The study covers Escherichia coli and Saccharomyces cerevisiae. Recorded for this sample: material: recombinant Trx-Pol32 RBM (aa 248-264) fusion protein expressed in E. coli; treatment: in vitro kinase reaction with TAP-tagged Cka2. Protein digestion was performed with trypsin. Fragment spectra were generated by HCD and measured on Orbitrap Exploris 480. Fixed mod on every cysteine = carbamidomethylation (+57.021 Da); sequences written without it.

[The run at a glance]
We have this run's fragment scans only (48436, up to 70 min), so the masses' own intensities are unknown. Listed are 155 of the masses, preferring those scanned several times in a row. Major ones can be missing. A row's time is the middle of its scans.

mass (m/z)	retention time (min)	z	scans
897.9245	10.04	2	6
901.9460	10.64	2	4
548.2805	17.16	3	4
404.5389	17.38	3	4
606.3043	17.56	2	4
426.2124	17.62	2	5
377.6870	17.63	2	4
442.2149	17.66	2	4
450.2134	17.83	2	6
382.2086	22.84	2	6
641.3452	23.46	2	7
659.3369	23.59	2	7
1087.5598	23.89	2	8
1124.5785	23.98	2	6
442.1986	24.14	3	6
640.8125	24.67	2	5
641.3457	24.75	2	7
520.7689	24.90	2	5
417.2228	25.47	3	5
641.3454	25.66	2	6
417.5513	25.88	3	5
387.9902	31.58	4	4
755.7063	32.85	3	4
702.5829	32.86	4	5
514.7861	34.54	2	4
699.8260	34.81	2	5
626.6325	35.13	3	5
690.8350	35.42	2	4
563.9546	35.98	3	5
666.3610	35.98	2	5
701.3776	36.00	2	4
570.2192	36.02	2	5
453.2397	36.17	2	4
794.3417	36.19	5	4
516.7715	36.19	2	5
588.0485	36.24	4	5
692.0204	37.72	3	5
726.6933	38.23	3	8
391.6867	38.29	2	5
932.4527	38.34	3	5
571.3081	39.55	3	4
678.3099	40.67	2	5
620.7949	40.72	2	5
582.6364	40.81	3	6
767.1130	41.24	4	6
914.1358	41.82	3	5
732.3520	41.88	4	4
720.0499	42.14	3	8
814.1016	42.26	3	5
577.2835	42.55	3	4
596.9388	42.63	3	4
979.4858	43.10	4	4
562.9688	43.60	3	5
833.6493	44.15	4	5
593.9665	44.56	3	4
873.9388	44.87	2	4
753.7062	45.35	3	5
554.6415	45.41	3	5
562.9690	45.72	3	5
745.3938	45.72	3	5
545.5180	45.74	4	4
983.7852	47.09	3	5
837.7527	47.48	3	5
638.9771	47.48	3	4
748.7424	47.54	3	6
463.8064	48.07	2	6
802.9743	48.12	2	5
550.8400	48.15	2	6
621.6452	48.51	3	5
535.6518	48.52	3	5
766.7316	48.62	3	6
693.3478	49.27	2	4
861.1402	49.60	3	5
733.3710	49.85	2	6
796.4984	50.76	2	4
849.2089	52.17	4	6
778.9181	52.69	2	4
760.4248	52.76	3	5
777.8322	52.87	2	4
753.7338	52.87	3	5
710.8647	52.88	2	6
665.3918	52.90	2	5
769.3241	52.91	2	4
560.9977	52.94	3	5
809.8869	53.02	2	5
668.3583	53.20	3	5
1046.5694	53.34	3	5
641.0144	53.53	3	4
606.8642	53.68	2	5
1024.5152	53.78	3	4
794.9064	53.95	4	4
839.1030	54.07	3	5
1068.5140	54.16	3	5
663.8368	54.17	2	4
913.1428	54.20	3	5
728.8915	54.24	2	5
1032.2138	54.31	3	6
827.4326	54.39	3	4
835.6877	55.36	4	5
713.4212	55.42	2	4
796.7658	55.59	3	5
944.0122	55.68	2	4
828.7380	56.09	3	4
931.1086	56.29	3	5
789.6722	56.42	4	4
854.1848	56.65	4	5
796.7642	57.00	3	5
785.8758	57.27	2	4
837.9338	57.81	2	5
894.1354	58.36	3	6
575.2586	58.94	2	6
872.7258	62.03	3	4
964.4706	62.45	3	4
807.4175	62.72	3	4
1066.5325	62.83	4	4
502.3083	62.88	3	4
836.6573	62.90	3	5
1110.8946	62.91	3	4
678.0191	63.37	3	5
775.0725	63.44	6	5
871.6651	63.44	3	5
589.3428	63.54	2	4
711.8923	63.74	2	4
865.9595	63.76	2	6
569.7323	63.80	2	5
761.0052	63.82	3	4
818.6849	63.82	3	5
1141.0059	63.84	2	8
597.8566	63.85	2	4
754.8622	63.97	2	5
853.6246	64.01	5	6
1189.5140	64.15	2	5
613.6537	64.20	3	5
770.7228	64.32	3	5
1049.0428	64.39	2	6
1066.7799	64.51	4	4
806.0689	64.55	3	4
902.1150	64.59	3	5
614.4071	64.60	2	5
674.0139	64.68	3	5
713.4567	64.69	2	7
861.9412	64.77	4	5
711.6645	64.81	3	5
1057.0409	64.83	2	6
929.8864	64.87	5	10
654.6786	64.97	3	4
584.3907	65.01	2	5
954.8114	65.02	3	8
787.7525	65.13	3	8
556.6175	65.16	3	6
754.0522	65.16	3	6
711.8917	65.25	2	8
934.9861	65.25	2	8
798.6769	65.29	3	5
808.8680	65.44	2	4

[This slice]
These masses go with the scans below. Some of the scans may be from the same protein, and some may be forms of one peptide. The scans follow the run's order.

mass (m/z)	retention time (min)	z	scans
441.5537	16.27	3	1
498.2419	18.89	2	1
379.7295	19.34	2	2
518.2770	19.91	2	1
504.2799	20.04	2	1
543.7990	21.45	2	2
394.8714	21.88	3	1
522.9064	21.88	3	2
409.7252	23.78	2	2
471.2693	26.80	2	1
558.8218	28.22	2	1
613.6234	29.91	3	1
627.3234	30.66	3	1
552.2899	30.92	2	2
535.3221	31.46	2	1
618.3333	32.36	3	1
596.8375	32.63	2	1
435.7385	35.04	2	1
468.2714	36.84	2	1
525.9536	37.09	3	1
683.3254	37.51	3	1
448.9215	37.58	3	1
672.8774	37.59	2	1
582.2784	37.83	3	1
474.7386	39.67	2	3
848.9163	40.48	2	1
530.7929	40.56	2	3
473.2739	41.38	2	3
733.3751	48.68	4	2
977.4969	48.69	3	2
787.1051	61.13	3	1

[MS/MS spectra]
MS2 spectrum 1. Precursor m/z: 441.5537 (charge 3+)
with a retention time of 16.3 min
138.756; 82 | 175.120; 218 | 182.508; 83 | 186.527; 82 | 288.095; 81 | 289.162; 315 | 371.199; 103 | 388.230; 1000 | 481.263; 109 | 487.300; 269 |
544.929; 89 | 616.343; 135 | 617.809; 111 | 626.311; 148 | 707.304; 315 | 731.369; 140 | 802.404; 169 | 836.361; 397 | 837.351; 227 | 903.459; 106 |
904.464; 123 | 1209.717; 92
Matches:
- AGGPHTADEVVNR (confidence 0.99)
Protein: Uncharacterized isochorismatase family protein YecD (yecD, P0ADI8)
Labelled peaks: y1 at 175.12; y2 at 289.16; y3-17 at 371.20; y3 at 388.23; y4 at 487.30; y5 at 616.34; y12(2+) at 626.31; b8 at 707.30; y6 at 731.37; y7 at 802.40; b9 at 836.36; y8 at 903.46

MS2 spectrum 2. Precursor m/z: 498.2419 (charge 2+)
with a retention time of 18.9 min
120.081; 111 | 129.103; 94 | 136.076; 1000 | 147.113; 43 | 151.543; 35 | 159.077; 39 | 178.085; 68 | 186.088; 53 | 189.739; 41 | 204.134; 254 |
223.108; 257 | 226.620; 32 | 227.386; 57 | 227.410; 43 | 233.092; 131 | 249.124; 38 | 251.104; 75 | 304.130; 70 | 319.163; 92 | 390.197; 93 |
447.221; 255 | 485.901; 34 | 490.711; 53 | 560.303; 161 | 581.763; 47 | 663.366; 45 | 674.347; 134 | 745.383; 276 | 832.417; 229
Matches:
- YSANLGAN(deam)GK (confidence 0.99)
Protein: Type II NADH:quinone oxidoreductase (ndh, P00393)
Labelled peaks: y1-18 at 129.10; imm Y at 136.08; y1 at 147.11; int(SA) at 159.08; int(AN) at 186.09; y2 at 204.13; a2 at 223.11; b2-18 at 233.09; b2 at 251.10; b3-18 at 304.13; y3 at 319.16; y4 at 390.20; y5 at 447.22; y6 at 560.30; y7 at 674.35; y8 at 745.38; y9 at 832.42

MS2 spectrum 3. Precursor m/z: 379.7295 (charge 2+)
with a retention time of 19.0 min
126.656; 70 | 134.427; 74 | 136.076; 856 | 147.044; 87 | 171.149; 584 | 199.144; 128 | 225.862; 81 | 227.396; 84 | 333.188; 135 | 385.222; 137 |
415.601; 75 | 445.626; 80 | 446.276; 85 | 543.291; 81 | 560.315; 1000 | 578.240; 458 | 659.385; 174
Matches:
- VVNLASR (confidence 0.99)
Protein: Methionine--tRNA ligase (metG, P00959)
Labelled peaks: a2 at 171.15; b2 at 199.14; y3 at 333.19; y4 at 446.28; y5-17 at 543.29; y5 at 560.32; y6 at 659.39

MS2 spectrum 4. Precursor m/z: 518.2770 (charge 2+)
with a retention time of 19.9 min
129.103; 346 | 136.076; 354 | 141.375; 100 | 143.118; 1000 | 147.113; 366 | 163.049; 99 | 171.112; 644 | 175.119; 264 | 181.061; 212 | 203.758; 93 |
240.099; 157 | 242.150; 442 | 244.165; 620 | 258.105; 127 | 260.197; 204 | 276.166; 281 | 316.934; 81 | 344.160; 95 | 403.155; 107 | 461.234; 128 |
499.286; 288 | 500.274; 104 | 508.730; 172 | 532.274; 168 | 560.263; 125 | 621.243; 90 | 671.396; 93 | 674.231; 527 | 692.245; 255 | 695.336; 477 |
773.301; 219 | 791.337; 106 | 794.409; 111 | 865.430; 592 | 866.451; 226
Matches:
- AVAVYADQAK (confidence 0.99)
Protein: Aerobic C4-dicarboxylate transport protein (dctA, P0A830)
Labelled peaks: y1-18 at 129.10; imm Y at 136.08; a2 at 143.12; y1 at 147.11; b2 at 171.11; b3 at 242.15; y4 at 461.23; y5 at 532.27; y6 at 695.34; y7 at 794.41; y8 at 865.43

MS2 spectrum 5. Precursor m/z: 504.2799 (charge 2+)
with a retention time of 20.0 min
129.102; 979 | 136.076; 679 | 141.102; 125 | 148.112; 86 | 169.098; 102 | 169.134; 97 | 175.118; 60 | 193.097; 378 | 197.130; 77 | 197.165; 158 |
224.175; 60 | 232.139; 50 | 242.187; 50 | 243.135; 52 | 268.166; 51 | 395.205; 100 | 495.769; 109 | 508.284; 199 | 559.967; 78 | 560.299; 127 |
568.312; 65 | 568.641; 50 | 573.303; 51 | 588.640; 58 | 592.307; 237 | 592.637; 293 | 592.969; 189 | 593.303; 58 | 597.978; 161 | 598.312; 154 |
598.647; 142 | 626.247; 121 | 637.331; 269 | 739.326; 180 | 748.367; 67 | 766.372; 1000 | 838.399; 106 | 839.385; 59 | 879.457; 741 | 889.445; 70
Matches:
- KLEEIYGR (confidence 0.99)
Protein: Phosphopantothenoylcysteine decarboxylase subunit SIS2 (SIS2, P36024, Saccharomyces cerevisiae) (or a close relative)
Labelled peaks: imm Y at 136.08; y1 at 175.12; b2-18 at 224.18; y2 at 232.14; b2 at 242.19; int(LE) at 243.14; y3 at 395.21; p-17(2+) at 495.77; y4 at 508.28; y5 at 637.33; y6-18 at 748.37; y6 at 766.37; y7 at 879.46

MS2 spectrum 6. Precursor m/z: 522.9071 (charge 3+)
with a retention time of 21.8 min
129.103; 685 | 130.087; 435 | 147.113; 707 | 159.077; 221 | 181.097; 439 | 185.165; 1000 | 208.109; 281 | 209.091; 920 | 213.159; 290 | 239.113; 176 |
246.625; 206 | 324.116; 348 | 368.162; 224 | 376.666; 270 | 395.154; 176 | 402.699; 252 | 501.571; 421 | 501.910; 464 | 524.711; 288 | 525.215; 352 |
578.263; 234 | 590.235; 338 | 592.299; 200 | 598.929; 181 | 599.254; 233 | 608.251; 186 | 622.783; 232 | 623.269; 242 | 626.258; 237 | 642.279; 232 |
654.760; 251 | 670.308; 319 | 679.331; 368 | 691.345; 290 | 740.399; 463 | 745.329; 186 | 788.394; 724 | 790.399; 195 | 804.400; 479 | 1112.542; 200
Matches: unidentified

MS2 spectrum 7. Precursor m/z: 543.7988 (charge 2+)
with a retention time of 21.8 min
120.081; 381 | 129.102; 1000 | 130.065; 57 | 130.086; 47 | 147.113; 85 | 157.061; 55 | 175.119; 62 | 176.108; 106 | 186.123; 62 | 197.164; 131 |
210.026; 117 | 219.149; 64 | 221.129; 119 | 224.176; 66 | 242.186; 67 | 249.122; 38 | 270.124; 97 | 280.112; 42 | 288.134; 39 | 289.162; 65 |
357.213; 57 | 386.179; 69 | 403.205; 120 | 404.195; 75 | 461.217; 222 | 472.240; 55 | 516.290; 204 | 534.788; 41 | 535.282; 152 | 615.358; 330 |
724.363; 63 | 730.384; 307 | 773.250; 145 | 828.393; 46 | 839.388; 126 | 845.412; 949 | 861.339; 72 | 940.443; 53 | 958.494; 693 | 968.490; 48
Matches:
- KLDDVLNNR (confidence 0.99)
Protein: Aerobic C4-dicarboxylate transport protein (dctA, P0A830)
Labelled peaks: y1 at 175.12; b2-18 at 224.18; b2 at 242.19; y2 at 289.16; b3 at 357.21; y3-17 at 386.18; y3 at 403.21; b4 at 472.24; y4 at 516.29; p-18(2+) at 534.79; p-17(2+) at 535.28; y5 at 615.36; y6 at 730.38; y7 at 845.41; y8 at 958.49

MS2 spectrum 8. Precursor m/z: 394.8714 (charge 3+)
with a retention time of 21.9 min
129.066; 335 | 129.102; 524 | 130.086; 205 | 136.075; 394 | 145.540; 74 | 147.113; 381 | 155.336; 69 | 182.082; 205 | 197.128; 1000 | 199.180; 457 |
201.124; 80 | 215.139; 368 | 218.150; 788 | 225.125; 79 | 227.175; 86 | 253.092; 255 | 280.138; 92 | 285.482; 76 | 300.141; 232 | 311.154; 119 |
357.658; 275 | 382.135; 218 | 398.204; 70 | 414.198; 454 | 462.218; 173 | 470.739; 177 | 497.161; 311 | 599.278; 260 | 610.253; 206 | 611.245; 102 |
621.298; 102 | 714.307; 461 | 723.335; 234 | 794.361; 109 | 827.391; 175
Matches:
- EILLDHEDAK (confidence 0.99)
Protein: Phosphopantothenoylcysteine decarboxylase subunit SIS2 (SIS2, P36024, Saccharomyces cerevisiae)
Labelled peaks: y1-18 at 129.10; y1-17 at 130.09; y1 at 147.11; int(IL-28) at 199.18; y2-17 at 201.12; a2 at 215.14; y2 at 218.15; b2-18 at 225.13; int(IL) at 227.18; int(DH) at 253.09; y5(2+) at 300.14; y6(2+) at 357.66; int(DHE) at 382.14; y7(2+) at 414.20; y4 at 462.22; y8(2+) at 470.74; int(DHED) at 497.16; y5 at 599.28; y6 at 714.31; y7 at 827.39

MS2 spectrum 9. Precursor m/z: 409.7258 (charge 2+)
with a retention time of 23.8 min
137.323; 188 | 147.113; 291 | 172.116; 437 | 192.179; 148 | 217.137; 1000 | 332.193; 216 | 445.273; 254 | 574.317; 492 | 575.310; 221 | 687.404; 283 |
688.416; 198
Matches:
- MLELNAK (confidence 0.99)
Protein: Uncharacterized isochorismatase family protein YecD (yecD, P0ADI8)
Labelled peaks: y1 at 147.11; a2 at 217.14; y3 at 332.19; y4 at 445.27; y5 at 574.32; y6 at 687.40

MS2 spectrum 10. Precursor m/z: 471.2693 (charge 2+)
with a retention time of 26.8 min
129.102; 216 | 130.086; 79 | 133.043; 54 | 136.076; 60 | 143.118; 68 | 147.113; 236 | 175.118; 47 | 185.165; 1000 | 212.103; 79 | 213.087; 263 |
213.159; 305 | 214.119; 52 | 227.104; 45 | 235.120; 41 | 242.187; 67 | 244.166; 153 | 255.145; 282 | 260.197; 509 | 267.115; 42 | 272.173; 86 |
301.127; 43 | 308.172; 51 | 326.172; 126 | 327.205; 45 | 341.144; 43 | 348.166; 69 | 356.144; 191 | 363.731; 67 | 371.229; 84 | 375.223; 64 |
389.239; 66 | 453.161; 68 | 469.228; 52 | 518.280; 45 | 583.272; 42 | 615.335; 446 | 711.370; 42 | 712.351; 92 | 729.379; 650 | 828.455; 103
Matches:
- LVNPEELK (confidence 0.99)
Protein: ATP-dependent protease ATPase subunit HslU (hslU, P0A6H6)
Labelled peaks: y1-18 at 129.10; y1-17 at 130.09; y1 at 147.11; a2 at 185.17; int(NP) at 212.10; b2 at 213.16; int(VN) at 214.12; int(PE) at 227.10; y2-18 at 242.19; y2 at 260.20; y5(2+) at 308.17; b3 at 327.21; int(NPE) at 341.14; int(PEE) at 356.14; y3-18 at 371.23; y3 at 389.24; int(PEEL) at 469.23; y4 at 518.28; y5 at 615.34; y6-18 at 711.37; y6-17 at 712.35; y6 at 729.38; y7 at 828.46

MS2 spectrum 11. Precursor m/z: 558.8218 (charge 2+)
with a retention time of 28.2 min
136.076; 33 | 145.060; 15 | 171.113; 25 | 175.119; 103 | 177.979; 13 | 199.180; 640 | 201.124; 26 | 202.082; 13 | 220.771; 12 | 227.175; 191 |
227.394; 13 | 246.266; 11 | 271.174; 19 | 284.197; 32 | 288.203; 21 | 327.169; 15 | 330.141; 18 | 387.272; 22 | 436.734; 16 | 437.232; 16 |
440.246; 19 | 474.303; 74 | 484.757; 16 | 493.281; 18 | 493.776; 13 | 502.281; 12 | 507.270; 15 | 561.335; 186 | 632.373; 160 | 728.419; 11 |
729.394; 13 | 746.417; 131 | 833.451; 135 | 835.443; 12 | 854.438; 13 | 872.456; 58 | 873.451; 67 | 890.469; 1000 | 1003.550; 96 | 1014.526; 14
Matches:
- LLGSNASSVIR (confidence 0.99)
Protein: Universal stress protein UP12 (uspG, P39177)
Labelled peaks: int(GS) at 145.06; int(LG) at 171.11; y1 at 175.12; a2 at 199.18; int(SN) at 202.08; b2 at 227.18; y2-17 at 271.17; b3 at 284.20; y2 at 288.20; int(GSNA) at 330.14; y3 at 387.27; y9-18(2+) at 436.73; y9-18(2+) iso1 at 437.23; y4 at 474.30; y10-18(2+) at 493.28; y10(2+) at 502.28; y5 at 561.34; y6 at 632.37; y7-17 at 729.39; y7 at 746.42; y8 at 833.45; y9-18 at 872.46; y9-17 at 873.45; y9 at 890.47; y10 at 1003.55

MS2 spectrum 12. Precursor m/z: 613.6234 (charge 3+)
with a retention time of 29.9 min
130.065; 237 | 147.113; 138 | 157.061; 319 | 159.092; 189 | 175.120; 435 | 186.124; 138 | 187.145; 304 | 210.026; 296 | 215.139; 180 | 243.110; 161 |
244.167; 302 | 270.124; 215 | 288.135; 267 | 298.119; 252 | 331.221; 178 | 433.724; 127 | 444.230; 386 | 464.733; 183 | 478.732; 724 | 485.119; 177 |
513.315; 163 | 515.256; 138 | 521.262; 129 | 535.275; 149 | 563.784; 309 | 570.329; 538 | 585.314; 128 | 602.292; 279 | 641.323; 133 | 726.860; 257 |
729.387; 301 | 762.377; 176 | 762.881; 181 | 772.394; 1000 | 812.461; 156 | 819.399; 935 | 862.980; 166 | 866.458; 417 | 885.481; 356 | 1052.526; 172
Matches:
- EWAGNASAWHDTPAVAR (confidence 0.99)
Protein: Cyclic di-GMP phosphodiesterase PdeR (pdeR, P77334)
Labelled peaks: imm W at 159.09; y1 at 175.12; int(AGN) at 243.11; a2 at 288.14; b2-18 at 298.12; y8(2+) at 433.72; y5 at 513.32; y12(2+) at 641.32; y14(2+) at 726.86; y7 at 729.39; y15(2+) at 762.38; y15(2+) iso1 at 762.88; y8 at 866.46; y9 at 1052.53

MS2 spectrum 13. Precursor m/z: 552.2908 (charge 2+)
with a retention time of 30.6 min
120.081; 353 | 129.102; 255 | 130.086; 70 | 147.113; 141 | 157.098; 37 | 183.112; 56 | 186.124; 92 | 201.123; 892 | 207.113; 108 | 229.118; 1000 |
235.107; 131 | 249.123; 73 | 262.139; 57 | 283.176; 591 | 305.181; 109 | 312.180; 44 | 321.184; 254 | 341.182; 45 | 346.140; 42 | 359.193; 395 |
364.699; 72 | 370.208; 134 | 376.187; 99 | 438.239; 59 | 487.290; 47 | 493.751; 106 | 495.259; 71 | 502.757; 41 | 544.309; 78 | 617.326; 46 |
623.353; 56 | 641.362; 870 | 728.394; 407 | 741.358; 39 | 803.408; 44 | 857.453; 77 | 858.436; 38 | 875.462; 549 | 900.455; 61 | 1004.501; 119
Matches:
- VEFSPGKPDK (confidence 0.99)
Protein: UPF0294 protein YafD (yafD, P0A8U4)
Labelled peaks: imm F at 120.08; y1-18 at 129.10; y1-17 at 130.09; y1 at 147.11; int(GK) at 186.12; a2 at 201.12; int(FS-28) at 207.11; b2 at 229.12; int(FS) at 235.11; y2 at 262.14; int(PGK) at 283.18; y6-18(2+) at 312.18; y6(2+) at 321.18; y3-18 at 341.18; y3 at 359.19; y7(2+) at 364.70; int(SPGK) at 370.21; b3 at 376.19; y8(2+) at 438.24; y4 at 487.29; y9-18(2+) at 493.75; int(PGKPD) at 495.26; y9(2+) at 502.76; y5 at 544.31; y6-18 at 623.35; y6 at 641.36; y7 at 728.39; y8-18 at 857.45; y8-17 at 858.44; y8 at 875.46; y9 at 1004.50

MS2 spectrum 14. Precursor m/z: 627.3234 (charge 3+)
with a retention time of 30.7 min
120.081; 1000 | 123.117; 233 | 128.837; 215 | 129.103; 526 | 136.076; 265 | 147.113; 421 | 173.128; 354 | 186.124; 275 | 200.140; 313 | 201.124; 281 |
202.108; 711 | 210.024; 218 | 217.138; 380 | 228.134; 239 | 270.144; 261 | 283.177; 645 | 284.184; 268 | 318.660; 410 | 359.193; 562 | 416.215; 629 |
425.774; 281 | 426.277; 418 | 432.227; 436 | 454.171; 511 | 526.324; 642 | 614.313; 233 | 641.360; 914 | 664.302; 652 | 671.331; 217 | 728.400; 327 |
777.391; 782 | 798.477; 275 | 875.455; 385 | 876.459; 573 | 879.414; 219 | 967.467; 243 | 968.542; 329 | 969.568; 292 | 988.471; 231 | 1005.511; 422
Compared with scan 13, the neutral mass is about 776.38 Da heavier. The peaks in common include that scan's y1, y3, y6, y7 and y8. Moved by the same mass: that scan's b2 to 1005.51 (b9 here).
Matches:
- SDHNPLLVEFSPGKPDK (confidence 0.99)
Protein: UPF0294 protein YafD (yafD, P0A8U4)
Labelled peaks: imm F at 120.08; y1-18 at 129.10; y1 at 147.11; int(GK) at 186.12; int(PGK) at 283.18; y3 at 359.19; b4 at 454.17; y6 at 641.36; b6 at 664.30; y7 at 728.40; b7 at 777.39; y8 at 875.46; b8 at 876.46; b9-17 at 988.47; b9 at 1005.51

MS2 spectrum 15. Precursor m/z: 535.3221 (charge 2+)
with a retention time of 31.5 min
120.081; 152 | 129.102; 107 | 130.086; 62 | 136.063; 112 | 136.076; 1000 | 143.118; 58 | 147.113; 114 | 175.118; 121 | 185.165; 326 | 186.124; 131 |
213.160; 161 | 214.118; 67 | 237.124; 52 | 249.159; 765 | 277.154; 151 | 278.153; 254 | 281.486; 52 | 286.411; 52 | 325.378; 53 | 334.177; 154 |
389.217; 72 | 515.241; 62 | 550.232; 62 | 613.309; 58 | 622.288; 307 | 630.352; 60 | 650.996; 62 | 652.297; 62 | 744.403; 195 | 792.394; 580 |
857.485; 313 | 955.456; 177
Matches:
- VIINQIVDR (confidence 0.90)
Protein: Replicative helicase loader DnaC (dnaC, P0AEF2)
Labelled peaks: y1 at 175.12; a2 at 185.17; b2 at 213.16; y3 at 389.22; y5 at 630.35; y6 at 744.40; y7 at 857.49
Apparently also in the isolation window: LYGLGTADMK (2+, m/z 534.77): y1 at 147.11; b2 at 277.15; y2 at 278.15; b3 at 334.18; y6 at 622.29; y8 at 792.39; y9 at 955.46

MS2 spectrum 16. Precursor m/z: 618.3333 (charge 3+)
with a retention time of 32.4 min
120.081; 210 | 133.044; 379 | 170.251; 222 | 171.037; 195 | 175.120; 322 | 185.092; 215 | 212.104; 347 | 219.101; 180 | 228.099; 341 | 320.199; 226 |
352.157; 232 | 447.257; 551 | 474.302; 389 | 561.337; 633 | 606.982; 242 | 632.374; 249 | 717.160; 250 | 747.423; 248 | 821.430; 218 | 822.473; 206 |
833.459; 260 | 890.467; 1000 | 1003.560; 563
Compared with scan 11, the neutral mass is about 736.35 Da heavier. The peaks in common include that scan's y1, y4, y5, y6, y8, y9 and y10.
Matches:
- NPSISTHLLGSNASSVIR (confidence 0.90)
Protein: Universal stress protein UP12 (uspG, P39177)
Labelled peaks: y1 at 175.12; int(PS) at 185.09; b2 at 212.10; y4 at 474.30; y5 at 561.34; y6 at 632.37; y8 at 833.46; y9 at 890.47; y10 at 1003.56

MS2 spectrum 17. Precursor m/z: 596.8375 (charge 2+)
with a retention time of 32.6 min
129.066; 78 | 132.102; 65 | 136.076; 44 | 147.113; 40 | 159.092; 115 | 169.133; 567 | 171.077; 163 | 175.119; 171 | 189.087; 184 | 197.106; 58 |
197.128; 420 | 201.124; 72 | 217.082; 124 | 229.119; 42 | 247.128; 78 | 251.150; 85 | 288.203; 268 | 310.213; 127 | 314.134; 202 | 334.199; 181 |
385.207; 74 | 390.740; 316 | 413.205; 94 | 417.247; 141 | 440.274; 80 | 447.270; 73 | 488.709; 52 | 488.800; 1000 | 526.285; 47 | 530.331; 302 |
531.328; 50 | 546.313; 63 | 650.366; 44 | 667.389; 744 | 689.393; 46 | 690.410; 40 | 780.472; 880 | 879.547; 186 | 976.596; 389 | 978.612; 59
Matches:
- TDPVLHIELR (confidence 0.99)
Protein: Phosphopantothenoylcysteine decarboxylase subunit SIS2 (SIS2, P36024, Saccharomyces cerevisiae) (or a close relative)
Labelled peaks: int(PV-28) at 169.13; y1 at 175.12; a2 at 189.09; int(PV) at 197.13; b2 at 217.08; int(LH) at 251.15; y2 at 288.20; int(PVL) at 310.21; b3 at 314.13; y5(2+) at 334.20; a4 at 385.21; y6(2+) at 390.74; b4 at 413.21; y3 at 417.25; y7(2+) at 440.27; int(PVLH) at 447.27; y8(2+) at 488.80; b5 at 526.29; y4 at 530.33; y9(2+) at 546.31; y5-17 at 650.37; y5 at 667.39; y6 at 780.47; y7 at 879.55; y8 at 976.60

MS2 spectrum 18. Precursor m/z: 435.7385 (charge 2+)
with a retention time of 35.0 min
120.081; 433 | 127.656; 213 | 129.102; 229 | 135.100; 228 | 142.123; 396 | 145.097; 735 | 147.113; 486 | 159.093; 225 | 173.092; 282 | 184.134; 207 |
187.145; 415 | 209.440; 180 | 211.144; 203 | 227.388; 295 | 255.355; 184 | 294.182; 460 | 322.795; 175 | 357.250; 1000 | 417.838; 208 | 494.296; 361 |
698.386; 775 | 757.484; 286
Matches:
- ATGFSIFK (confidence 0.98)
Protein: Aerobic C4-dicarboxylate transport protein (dctA, P0A830)
Labelled peaks: imm F at 120.08; y1-18 at 129.10; a2 at 145.10; y1 at 147.11; b2 at 173.09; y2 at 294.18; y4 at 494.30; y6 at 698.39

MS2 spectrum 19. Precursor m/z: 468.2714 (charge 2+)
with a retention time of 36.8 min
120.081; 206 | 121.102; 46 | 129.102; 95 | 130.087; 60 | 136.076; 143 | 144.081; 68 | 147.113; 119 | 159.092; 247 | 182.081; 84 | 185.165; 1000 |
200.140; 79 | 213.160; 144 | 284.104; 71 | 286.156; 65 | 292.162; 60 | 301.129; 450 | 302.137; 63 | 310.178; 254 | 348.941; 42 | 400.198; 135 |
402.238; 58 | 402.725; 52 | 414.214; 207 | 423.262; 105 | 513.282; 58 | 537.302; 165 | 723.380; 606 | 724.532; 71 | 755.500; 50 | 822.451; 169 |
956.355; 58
Matches:
- LVWNIYK (confidence 0.99)
Protein: UPF0294 protein YafD (yafD, P0A8U4)
Labelled peaks: y1-18 at 129.10; y1-17 at 130.09; imm Y at 136.08; y1 at 147.11; imm W at 159.09; a2 at 185.17; b2 at 213.16; int(VW) at 286.16; int(WN) at 301.13; y2 at 310.18; int(VWN) at 400.20; int(WNI) at 414.21; y3 at 423.26; b4 at 513.28; y4 at 537.30; y5 at 723.38; y6 at 822.45

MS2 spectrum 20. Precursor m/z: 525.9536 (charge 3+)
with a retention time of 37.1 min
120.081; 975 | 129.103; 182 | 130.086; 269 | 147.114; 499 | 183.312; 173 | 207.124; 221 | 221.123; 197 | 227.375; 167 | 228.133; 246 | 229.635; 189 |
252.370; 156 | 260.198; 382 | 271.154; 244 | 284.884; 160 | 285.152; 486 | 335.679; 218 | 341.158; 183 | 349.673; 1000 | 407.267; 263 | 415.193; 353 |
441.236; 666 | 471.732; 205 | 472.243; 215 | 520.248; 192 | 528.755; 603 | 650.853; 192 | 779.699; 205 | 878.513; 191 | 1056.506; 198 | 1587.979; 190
Matches:
- RFHQEMLNLFLK (confidence 0.99)
Protein: Type II NADH:quinone oxidoreductase (ndh, P00393)
Labelled peaks: imm F at 120.08; y1-18 at 129.10; y1-17 at 130.09; y1 at 147.11; b3(2+) at 221.12; int(LN) at 228.13; y2 at 260.20; b4(2+) at 285.15; b5-17(2+) at 341.16; b5(2+) at 349.67; y3 at 407.27; b6(2+) at 415.19; b3 at 441.24; b7(2+) at 471.73; b8-17(2+) at 520.25; b8(2+) at 528.76; y7 at 878.51; b8 at 1056.51

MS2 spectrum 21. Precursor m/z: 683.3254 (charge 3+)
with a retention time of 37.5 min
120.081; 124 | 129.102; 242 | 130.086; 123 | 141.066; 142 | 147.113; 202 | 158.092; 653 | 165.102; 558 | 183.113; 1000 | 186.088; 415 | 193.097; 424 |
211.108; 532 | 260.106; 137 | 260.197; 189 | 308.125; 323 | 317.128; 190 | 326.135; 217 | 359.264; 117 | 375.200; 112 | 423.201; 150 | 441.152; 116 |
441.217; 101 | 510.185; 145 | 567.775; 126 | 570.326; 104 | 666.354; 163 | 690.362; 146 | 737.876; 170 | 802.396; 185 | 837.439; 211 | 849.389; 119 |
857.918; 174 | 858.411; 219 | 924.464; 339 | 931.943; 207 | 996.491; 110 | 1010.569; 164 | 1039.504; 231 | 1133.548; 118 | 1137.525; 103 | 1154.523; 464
Matches: unidentified

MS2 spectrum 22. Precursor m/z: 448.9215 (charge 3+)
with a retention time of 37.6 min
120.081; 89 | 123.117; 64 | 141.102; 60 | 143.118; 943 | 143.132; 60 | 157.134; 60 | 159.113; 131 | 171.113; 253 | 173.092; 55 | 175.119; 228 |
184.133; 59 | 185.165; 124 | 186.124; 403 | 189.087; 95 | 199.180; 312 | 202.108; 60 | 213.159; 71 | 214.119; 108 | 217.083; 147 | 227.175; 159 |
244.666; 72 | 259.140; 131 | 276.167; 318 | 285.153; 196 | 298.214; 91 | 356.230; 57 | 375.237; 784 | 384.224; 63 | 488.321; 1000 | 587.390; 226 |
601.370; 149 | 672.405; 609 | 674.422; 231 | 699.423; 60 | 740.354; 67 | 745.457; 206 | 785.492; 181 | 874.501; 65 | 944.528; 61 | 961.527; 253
Matches:
- GLNVSEASVLVTR (confidence 0.99)
Protein: UPF0294 protein YafD (yafD, P0A8U4)
Labelled peaks: a2 at 143.12; b2 at 171.11; y1 at 175.12; int(VL-28) at 185.17; int(NV-28) at 186.12; int(SE-28) at 189.09; int(VL) at 213.16; int(NV) at 214.12; int(SE) at 217.08; y4(2+) at 244.67; y2-17 at 259.14; y2 at 276.17; b3 at 285.15; a4 at 356.23; y3 at 375.24; b4 at 384.22; y4 at 488.32; y5 at 587.39; y6 at 674.42; b8-18 at 740.35; y7 at 745.46; y8 at 874.50; y9 at 961.53
Apparently also in the isolation window: LLALLAER (2+, m/z 449.79): b2 at 227.18; b3 at 298.21; y5 at 601.37; y6 at 672.41; y7 at 785.49

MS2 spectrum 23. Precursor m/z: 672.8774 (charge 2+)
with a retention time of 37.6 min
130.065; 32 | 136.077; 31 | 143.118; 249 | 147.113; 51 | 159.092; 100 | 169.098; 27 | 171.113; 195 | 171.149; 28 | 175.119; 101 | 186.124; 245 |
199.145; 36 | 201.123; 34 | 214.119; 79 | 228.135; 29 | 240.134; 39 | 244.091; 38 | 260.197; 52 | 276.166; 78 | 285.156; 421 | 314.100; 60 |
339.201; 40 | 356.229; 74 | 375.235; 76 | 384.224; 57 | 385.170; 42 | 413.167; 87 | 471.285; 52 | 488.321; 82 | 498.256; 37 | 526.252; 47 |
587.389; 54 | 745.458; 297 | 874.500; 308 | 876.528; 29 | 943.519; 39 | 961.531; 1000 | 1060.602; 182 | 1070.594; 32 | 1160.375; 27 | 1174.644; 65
The same neutral mass as scan 22, in a different charge state and at about the same time. The peaks in common include scan 22's y1, y2, y3, y4, y5, y7, y8 and y9.
Matches:
- GLNVSEASVLVTR (confidence 0.99)
Protein: UPF0294 protein YafD (yafD, P0A8U4)
Labelled peaks: a2 at 143.12; b2 at 171.11; y1 at 175.12; int(NV-28) at 186.12; int(VT) at 201.12; int(NV) at 214.12; int(LN) at 228.14; y2 at 276.17; b3 at 285.16; a4 at 356.23; y3 at 375.24; b4 at 384.22; y4 at 488.32; y5 at 587.39; y7 at 745.46; y8 at 874.50; y9-18 at 943.52; y9 at 961.53; y10 at 1060.60; y11 at 1174.64

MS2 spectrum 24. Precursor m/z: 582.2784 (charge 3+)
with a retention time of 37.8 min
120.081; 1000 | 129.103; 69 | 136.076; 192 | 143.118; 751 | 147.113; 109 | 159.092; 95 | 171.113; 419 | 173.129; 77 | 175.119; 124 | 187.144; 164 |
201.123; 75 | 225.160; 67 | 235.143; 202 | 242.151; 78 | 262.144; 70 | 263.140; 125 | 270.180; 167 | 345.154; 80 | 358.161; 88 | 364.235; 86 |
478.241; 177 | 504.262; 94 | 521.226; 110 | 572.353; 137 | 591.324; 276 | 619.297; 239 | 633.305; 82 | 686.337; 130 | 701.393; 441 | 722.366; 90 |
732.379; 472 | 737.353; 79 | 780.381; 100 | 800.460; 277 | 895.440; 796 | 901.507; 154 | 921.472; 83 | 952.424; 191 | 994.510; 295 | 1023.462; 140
Matches:
- HSGPVIMAGDFNAWSR (confidence 0.90)
Protein: UPF0294 protein YafD (yafD, P0A8U4)
Labelled peaks: imm F at 120.08; imm W at 159.09; y1 at 175.12; int(AWS) at 345.15; b5 at 478.24; b6 at 591.32; y5 at 633.31; b7 at 722.37; y6 at 780.38; y8 at 952.42; y9 at 1023.46

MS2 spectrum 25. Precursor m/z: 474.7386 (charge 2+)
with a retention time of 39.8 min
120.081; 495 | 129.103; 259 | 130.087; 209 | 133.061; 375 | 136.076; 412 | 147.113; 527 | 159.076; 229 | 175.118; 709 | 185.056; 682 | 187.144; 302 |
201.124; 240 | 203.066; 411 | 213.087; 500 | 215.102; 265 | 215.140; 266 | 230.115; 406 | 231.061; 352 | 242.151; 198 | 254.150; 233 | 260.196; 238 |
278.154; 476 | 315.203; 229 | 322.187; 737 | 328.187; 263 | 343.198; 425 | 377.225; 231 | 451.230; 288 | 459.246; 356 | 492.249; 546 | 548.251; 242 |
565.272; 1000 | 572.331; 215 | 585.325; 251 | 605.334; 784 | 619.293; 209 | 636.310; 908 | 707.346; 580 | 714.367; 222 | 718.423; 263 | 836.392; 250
Matches:
- DDIIDVMK (confidence 0.99)
Protein: DNA-directed RNA polymerase subunit beta (rpoB, P0A8V4)
Labelled peaks: y1-18 at 129.10; y1-17 at 130.09; y1 at 147.11; a2 at 203.07; b2 at 231.06; y2 at 278.15; int(IDV) at 328.19; y3 at 377.23; y4 at 492.25; y5 at 605.33; y6 at 718.42
Apparently also in the isolation window: LTGALEEAANEFR (3+, m/z 474.24): y1 at 175.12; b2 at 215.14; y2 at 322.19; b4 at 343.20; y3 at 451.23; y4 at 565.27; b6 at 585.33; y5 at 636.31; y6 at 707.35; b7 at 714.37; y7 at 836.39

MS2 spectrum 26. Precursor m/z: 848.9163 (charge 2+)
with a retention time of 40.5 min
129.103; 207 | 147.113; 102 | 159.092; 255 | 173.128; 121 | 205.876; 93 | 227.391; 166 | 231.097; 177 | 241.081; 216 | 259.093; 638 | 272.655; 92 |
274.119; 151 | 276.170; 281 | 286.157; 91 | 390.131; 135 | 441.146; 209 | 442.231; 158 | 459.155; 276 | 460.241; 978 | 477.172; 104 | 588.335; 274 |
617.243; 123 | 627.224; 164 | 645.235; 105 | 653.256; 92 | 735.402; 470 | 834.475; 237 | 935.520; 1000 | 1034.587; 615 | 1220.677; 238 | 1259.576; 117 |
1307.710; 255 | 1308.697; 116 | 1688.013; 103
Matches:
- EEMSWVTVFKPSEK (confidence 0.99)
Protein: Phosphopantothenoylcysteine decarboxylase subunit SIS2 (SIS2, P36024, Saccharomyces cerevisiae)
Labelled peaks: y1-18 at 129.10; y1 at 147.11; imm W at 159.09; a2 at 231.10; b2-18 at 241.08; b2 at 259.09; int(SW) at 274.12; int(FK) at 276.17; int(WV) at 286.16; b3 at 390.13; y4-18 at 442.23; b4-18 at 459.16; y4 at 460.24; b4 at 477.17; y5 at 588.34; b5-18 at 645.24; y6 at 735.40; y7 at 834.48; y8 at 935.52; y9 at 1034.59; y10 at 1220.68; y11 at 1307.71

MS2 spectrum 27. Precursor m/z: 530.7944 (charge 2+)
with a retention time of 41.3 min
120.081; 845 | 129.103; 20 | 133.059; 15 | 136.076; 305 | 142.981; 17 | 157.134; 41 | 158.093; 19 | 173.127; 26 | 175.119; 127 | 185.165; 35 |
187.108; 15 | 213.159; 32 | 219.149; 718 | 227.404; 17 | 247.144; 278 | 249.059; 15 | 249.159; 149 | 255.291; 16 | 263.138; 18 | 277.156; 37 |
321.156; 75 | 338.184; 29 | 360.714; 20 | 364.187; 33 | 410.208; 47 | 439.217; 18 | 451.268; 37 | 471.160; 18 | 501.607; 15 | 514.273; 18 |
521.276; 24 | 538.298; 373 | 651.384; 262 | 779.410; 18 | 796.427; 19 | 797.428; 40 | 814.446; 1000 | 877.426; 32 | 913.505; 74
Matches:
- FVYISLYR (confidence 0.99)
Protein: Type II NADH:quinone oxidoreductase (ndh, P00393)
Labelled peaks: imm F at 120.08; imm Y at 136.08; y1-17 at 158.09; y1 at 175.12; a2 at 219.15; b2 at 247.14; int(YI-28) at 249.16; int(VY) at 263.14; int(YI) at 277.16; y2-17 at 321.16; y2 at 338.18; int(YIS) at 364.19; b3 at 410.21; y3 at 451.27; y4-17 at 521.28; y4 at 538.30; y5 at 651.38; y6 at 814.45

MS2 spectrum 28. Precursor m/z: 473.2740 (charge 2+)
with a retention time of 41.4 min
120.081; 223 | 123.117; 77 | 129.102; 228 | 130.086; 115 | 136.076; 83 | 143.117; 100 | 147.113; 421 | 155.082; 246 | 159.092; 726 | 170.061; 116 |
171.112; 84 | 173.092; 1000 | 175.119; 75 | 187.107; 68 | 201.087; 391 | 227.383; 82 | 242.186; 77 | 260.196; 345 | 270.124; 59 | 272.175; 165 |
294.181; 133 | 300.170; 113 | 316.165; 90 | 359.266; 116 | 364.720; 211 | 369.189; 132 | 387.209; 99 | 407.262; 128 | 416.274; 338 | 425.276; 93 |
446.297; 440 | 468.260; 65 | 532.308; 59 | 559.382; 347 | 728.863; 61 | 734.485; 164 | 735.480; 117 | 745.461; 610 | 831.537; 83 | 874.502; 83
Matches:
- AEWLSVLK (confidence 0.99)
Protein: UPF0294 protein YafD (yafD, P0A8U4)
Labelled peaks: y1-18 at 129.10; y1-17 at 130.09; y1 at 147.11; imm W at 159.09; a2 at 173.09; int(SV) at 187.11; b2 at 201.09; y2-18 at 242.19; y2 at 260.20; int(WL-28) at 272.18; int(WL) at 300.17; y3 at 359.27; y6-17(2+) at 364.72; y4 at 446.30; y5 at 559.38; y6 at 745.46; y7 at 874.50

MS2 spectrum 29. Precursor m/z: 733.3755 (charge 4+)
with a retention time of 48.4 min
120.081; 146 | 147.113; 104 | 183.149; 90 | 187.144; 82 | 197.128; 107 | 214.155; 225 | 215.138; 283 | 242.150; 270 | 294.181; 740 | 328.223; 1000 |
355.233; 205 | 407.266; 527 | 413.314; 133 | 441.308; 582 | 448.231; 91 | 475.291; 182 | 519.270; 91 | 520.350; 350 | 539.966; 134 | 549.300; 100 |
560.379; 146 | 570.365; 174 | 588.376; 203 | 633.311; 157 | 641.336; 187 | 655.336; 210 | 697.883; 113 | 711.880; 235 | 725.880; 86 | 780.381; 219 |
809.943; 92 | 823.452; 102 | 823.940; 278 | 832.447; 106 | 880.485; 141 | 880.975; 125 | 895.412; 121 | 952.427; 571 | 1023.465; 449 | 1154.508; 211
Relative to scan 24, the neutral mass is about 1185.66 Da heavier. Recurring here: that scan's y5, y6, y8 and y9.
Matches:
- QLLPIGDQIAHHSGPVIMAGDFNAWSR (confidence 0.90)
Protein: UPF0294 protein YafD (yafD, P0A8U4)
Labelled peaks: imm F at 120.08; a2 at 214.16; b2 at 242.15; b3 at 355.23; y3 at 448.23; y4 at 519.27; y5 at 633.31; b14-17(2+) at 725.88; y6 at 780.38; b16-18(2+) at 823.45; b16-17(2+) at 823.94; b16(2+) at 832.45; b17-17(2+) at 880.49; y7 at 895.41; y8 at 952.43; y9 at 1023.47; y10 at 1154.51

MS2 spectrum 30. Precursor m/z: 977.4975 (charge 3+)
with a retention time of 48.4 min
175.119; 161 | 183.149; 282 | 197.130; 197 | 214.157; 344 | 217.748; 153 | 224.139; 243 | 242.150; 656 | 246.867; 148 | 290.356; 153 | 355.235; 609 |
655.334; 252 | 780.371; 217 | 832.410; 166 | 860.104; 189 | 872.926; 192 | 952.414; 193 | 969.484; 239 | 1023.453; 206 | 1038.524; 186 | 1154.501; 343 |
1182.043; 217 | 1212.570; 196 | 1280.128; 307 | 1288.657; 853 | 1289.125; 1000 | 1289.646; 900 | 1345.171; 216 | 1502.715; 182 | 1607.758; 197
Same neutral mass as scan 29, in a different charge state and at about the same time. The peaks in common include scan 29's b2, b3, y6, y8, y9 and y10.
Matches:
- QLLPIGDQIAHHSGPVIMAGDFNAWSR (confidence 0.90)
Protein: UPF0294 protein YafD (yafD, P0A8U4)
Labelled peaks: y1 at 175.12; a2 at 214.16; b2-18 at 224.14; b2 at 242.15; b3 at 355.24; y6 at 780.37; y16(2+) at 872.93; y8 at 952.41; y9 at 1023.45; y10 at 1154.50; y24-17(2+) at 1280.13; y25(2+) at 1345.17; y14-18 at 1502.72; y15 at 1607.76

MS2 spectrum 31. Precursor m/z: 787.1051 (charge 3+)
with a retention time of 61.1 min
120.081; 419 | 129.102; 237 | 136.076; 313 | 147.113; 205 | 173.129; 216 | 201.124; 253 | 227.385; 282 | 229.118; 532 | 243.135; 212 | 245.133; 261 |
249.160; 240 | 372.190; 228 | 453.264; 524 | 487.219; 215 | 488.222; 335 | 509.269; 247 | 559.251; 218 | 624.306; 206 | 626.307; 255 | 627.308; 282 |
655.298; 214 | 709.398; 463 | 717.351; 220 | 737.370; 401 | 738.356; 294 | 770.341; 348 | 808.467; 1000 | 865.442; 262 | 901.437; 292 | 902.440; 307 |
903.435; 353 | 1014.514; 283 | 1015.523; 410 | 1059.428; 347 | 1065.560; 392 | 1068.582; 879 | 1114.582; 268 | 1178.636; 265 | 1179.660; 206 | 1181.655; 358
Matches:
- RPQVLDVPYLLSIQLDSFQK (confidence 0.99)
Protein: DNA-directed RNA polymerase subunit beta (rpoB, P0A8V4)
Labelled peaks: imm F at 120.08; y1-18 at 129.10; imm Y at 136.08; y1 at 147.11; int(LS-28) at 173.13; int(LS) at 201.12; int(LD) at 229.12; b8(2+) at 453.26; y4 at 509.27; y5 at 624.31; b6 at 709.40; y6 at 737.37; b7 at 808.47; y7 at 865.44; y9 at 1065.56; b9 at 1068.58; y10 at 1178.64; b10 at 1181.66

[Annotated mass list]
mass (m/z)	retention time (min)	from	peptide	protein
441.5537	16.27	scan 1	AGGPHTADEVVNR	yecD
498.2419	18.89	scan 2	YSANLGAN(deam)GK	ndh
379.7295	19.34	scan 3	VVNLASR	metG
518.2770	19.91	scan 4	AVAVYADQAK	dctA
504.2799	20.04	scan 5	KLEEIYGR	SIS2 (or a close relative)
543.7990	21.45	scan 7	KLDDVLNNR	dctA
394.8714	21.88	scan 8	EILLDHEDAK	SIS2
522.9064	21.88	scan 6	unlabelled	-
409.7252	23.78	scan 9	MLELNAK	yecD
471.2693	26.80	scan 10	LVNPEELK	hslU
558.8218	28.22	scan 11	LLGSNASSVIR	uspG
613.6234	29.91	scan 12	EWAGNASAWHDTPAVAR	pdeR
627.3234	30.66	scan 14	SDHNPLLVEFSPGKPDK	yafD
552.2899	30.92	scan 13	VEFSPGKPDK	yafD
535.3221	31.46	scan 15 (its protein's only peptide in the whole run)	VIINQIVDR	dnaC (rests on one peptide)
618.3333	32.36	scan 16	NPSISTHLLGSNASSVIR	uspG
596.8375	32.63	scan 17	TDPVLHIELR	SIS2 (or a close relative)
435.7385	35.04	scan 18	ATGFSIFK	dctA
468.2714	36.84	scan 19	LVWNIYK	yafD
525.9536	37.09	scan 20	RFHQEMLNLFLK	ndh
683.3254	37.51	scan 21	unlabelled	-
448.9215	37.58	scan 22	GLNVSEASVLVTR	yafD
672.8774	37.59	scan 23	GLNVSEASVLVTR	yafD
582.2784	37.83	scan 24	HSGPVIMAGDFNAWSR	yafD
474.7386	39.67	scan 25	DDIIDVMK	rpoB
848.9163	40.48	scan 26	EEMSWVTVFKPSEK	SIS2
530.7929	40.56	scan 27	FVYISLYR	ndh
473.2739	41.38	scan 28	AEWLSVLK	yafD
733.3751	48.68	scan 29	QLLPIGDQIAHHSGPVIMAGDFNAWSR	yafD
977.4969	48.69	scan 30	QLLPIGDQIAHHSGPVIMAGDFNAWSR	yafD
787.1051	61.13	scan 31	RPQVLDVPYLLSIQLDSFQK	rpoB

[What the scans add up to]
- Scans 1 and 9: 2 peptides of Uncharacterized isochorismatase family protein YecD (yecD, P0ADI8). These scans cover residues 1-7 and 24-36 of its 188 residues.
- Scans 2, 20 and 27: 3 peptides of Type II NADH:quinone oxidoreductase (ndh, P00393). These scans cover residues 149-170 and 395-402 of its 434 residues.
- Scans 4, 7 and 18: 3 peptides of Aerobic C4-dicarboxylate transport protein (dctA, P0A830). These scans cover residues 116-125, 244-251 and 409-417 of its 428 residues.
- Scans 5, 8, 17 and 26: 4 peptides of Phosphopantothenoylcysteine decarboxylase subunit SIS2 (SIS2, P36024, Saccharomyces cerevisiae). These scans cover residues 30-39, 285-292, 373-382 and 448-461 of its 562 residues. 2 of the peptides could also come from a close relative.
- Scans 11 and 16: 2 peptides of Universal stress protein UP12 (uspG, P39177). These scans cover residues 115-132 of its 142 residues.
- Scans 13, 14, 19, 22, 23, 24, 28, 29 and 30: 7 peptides of UPF0294 protein YafD (yafD, P0A8U4). These scans cover residues 47-53, 57-64, 170-196, 236-248 and 250-266 of its 266 residues.
- Scans 25 and 31: 2 peptides of DNA-directed RNA polymerase subunit beta (rpoB, P0A8V4). These scans cover residues 18-37 and 423-430 of its 1342 residues.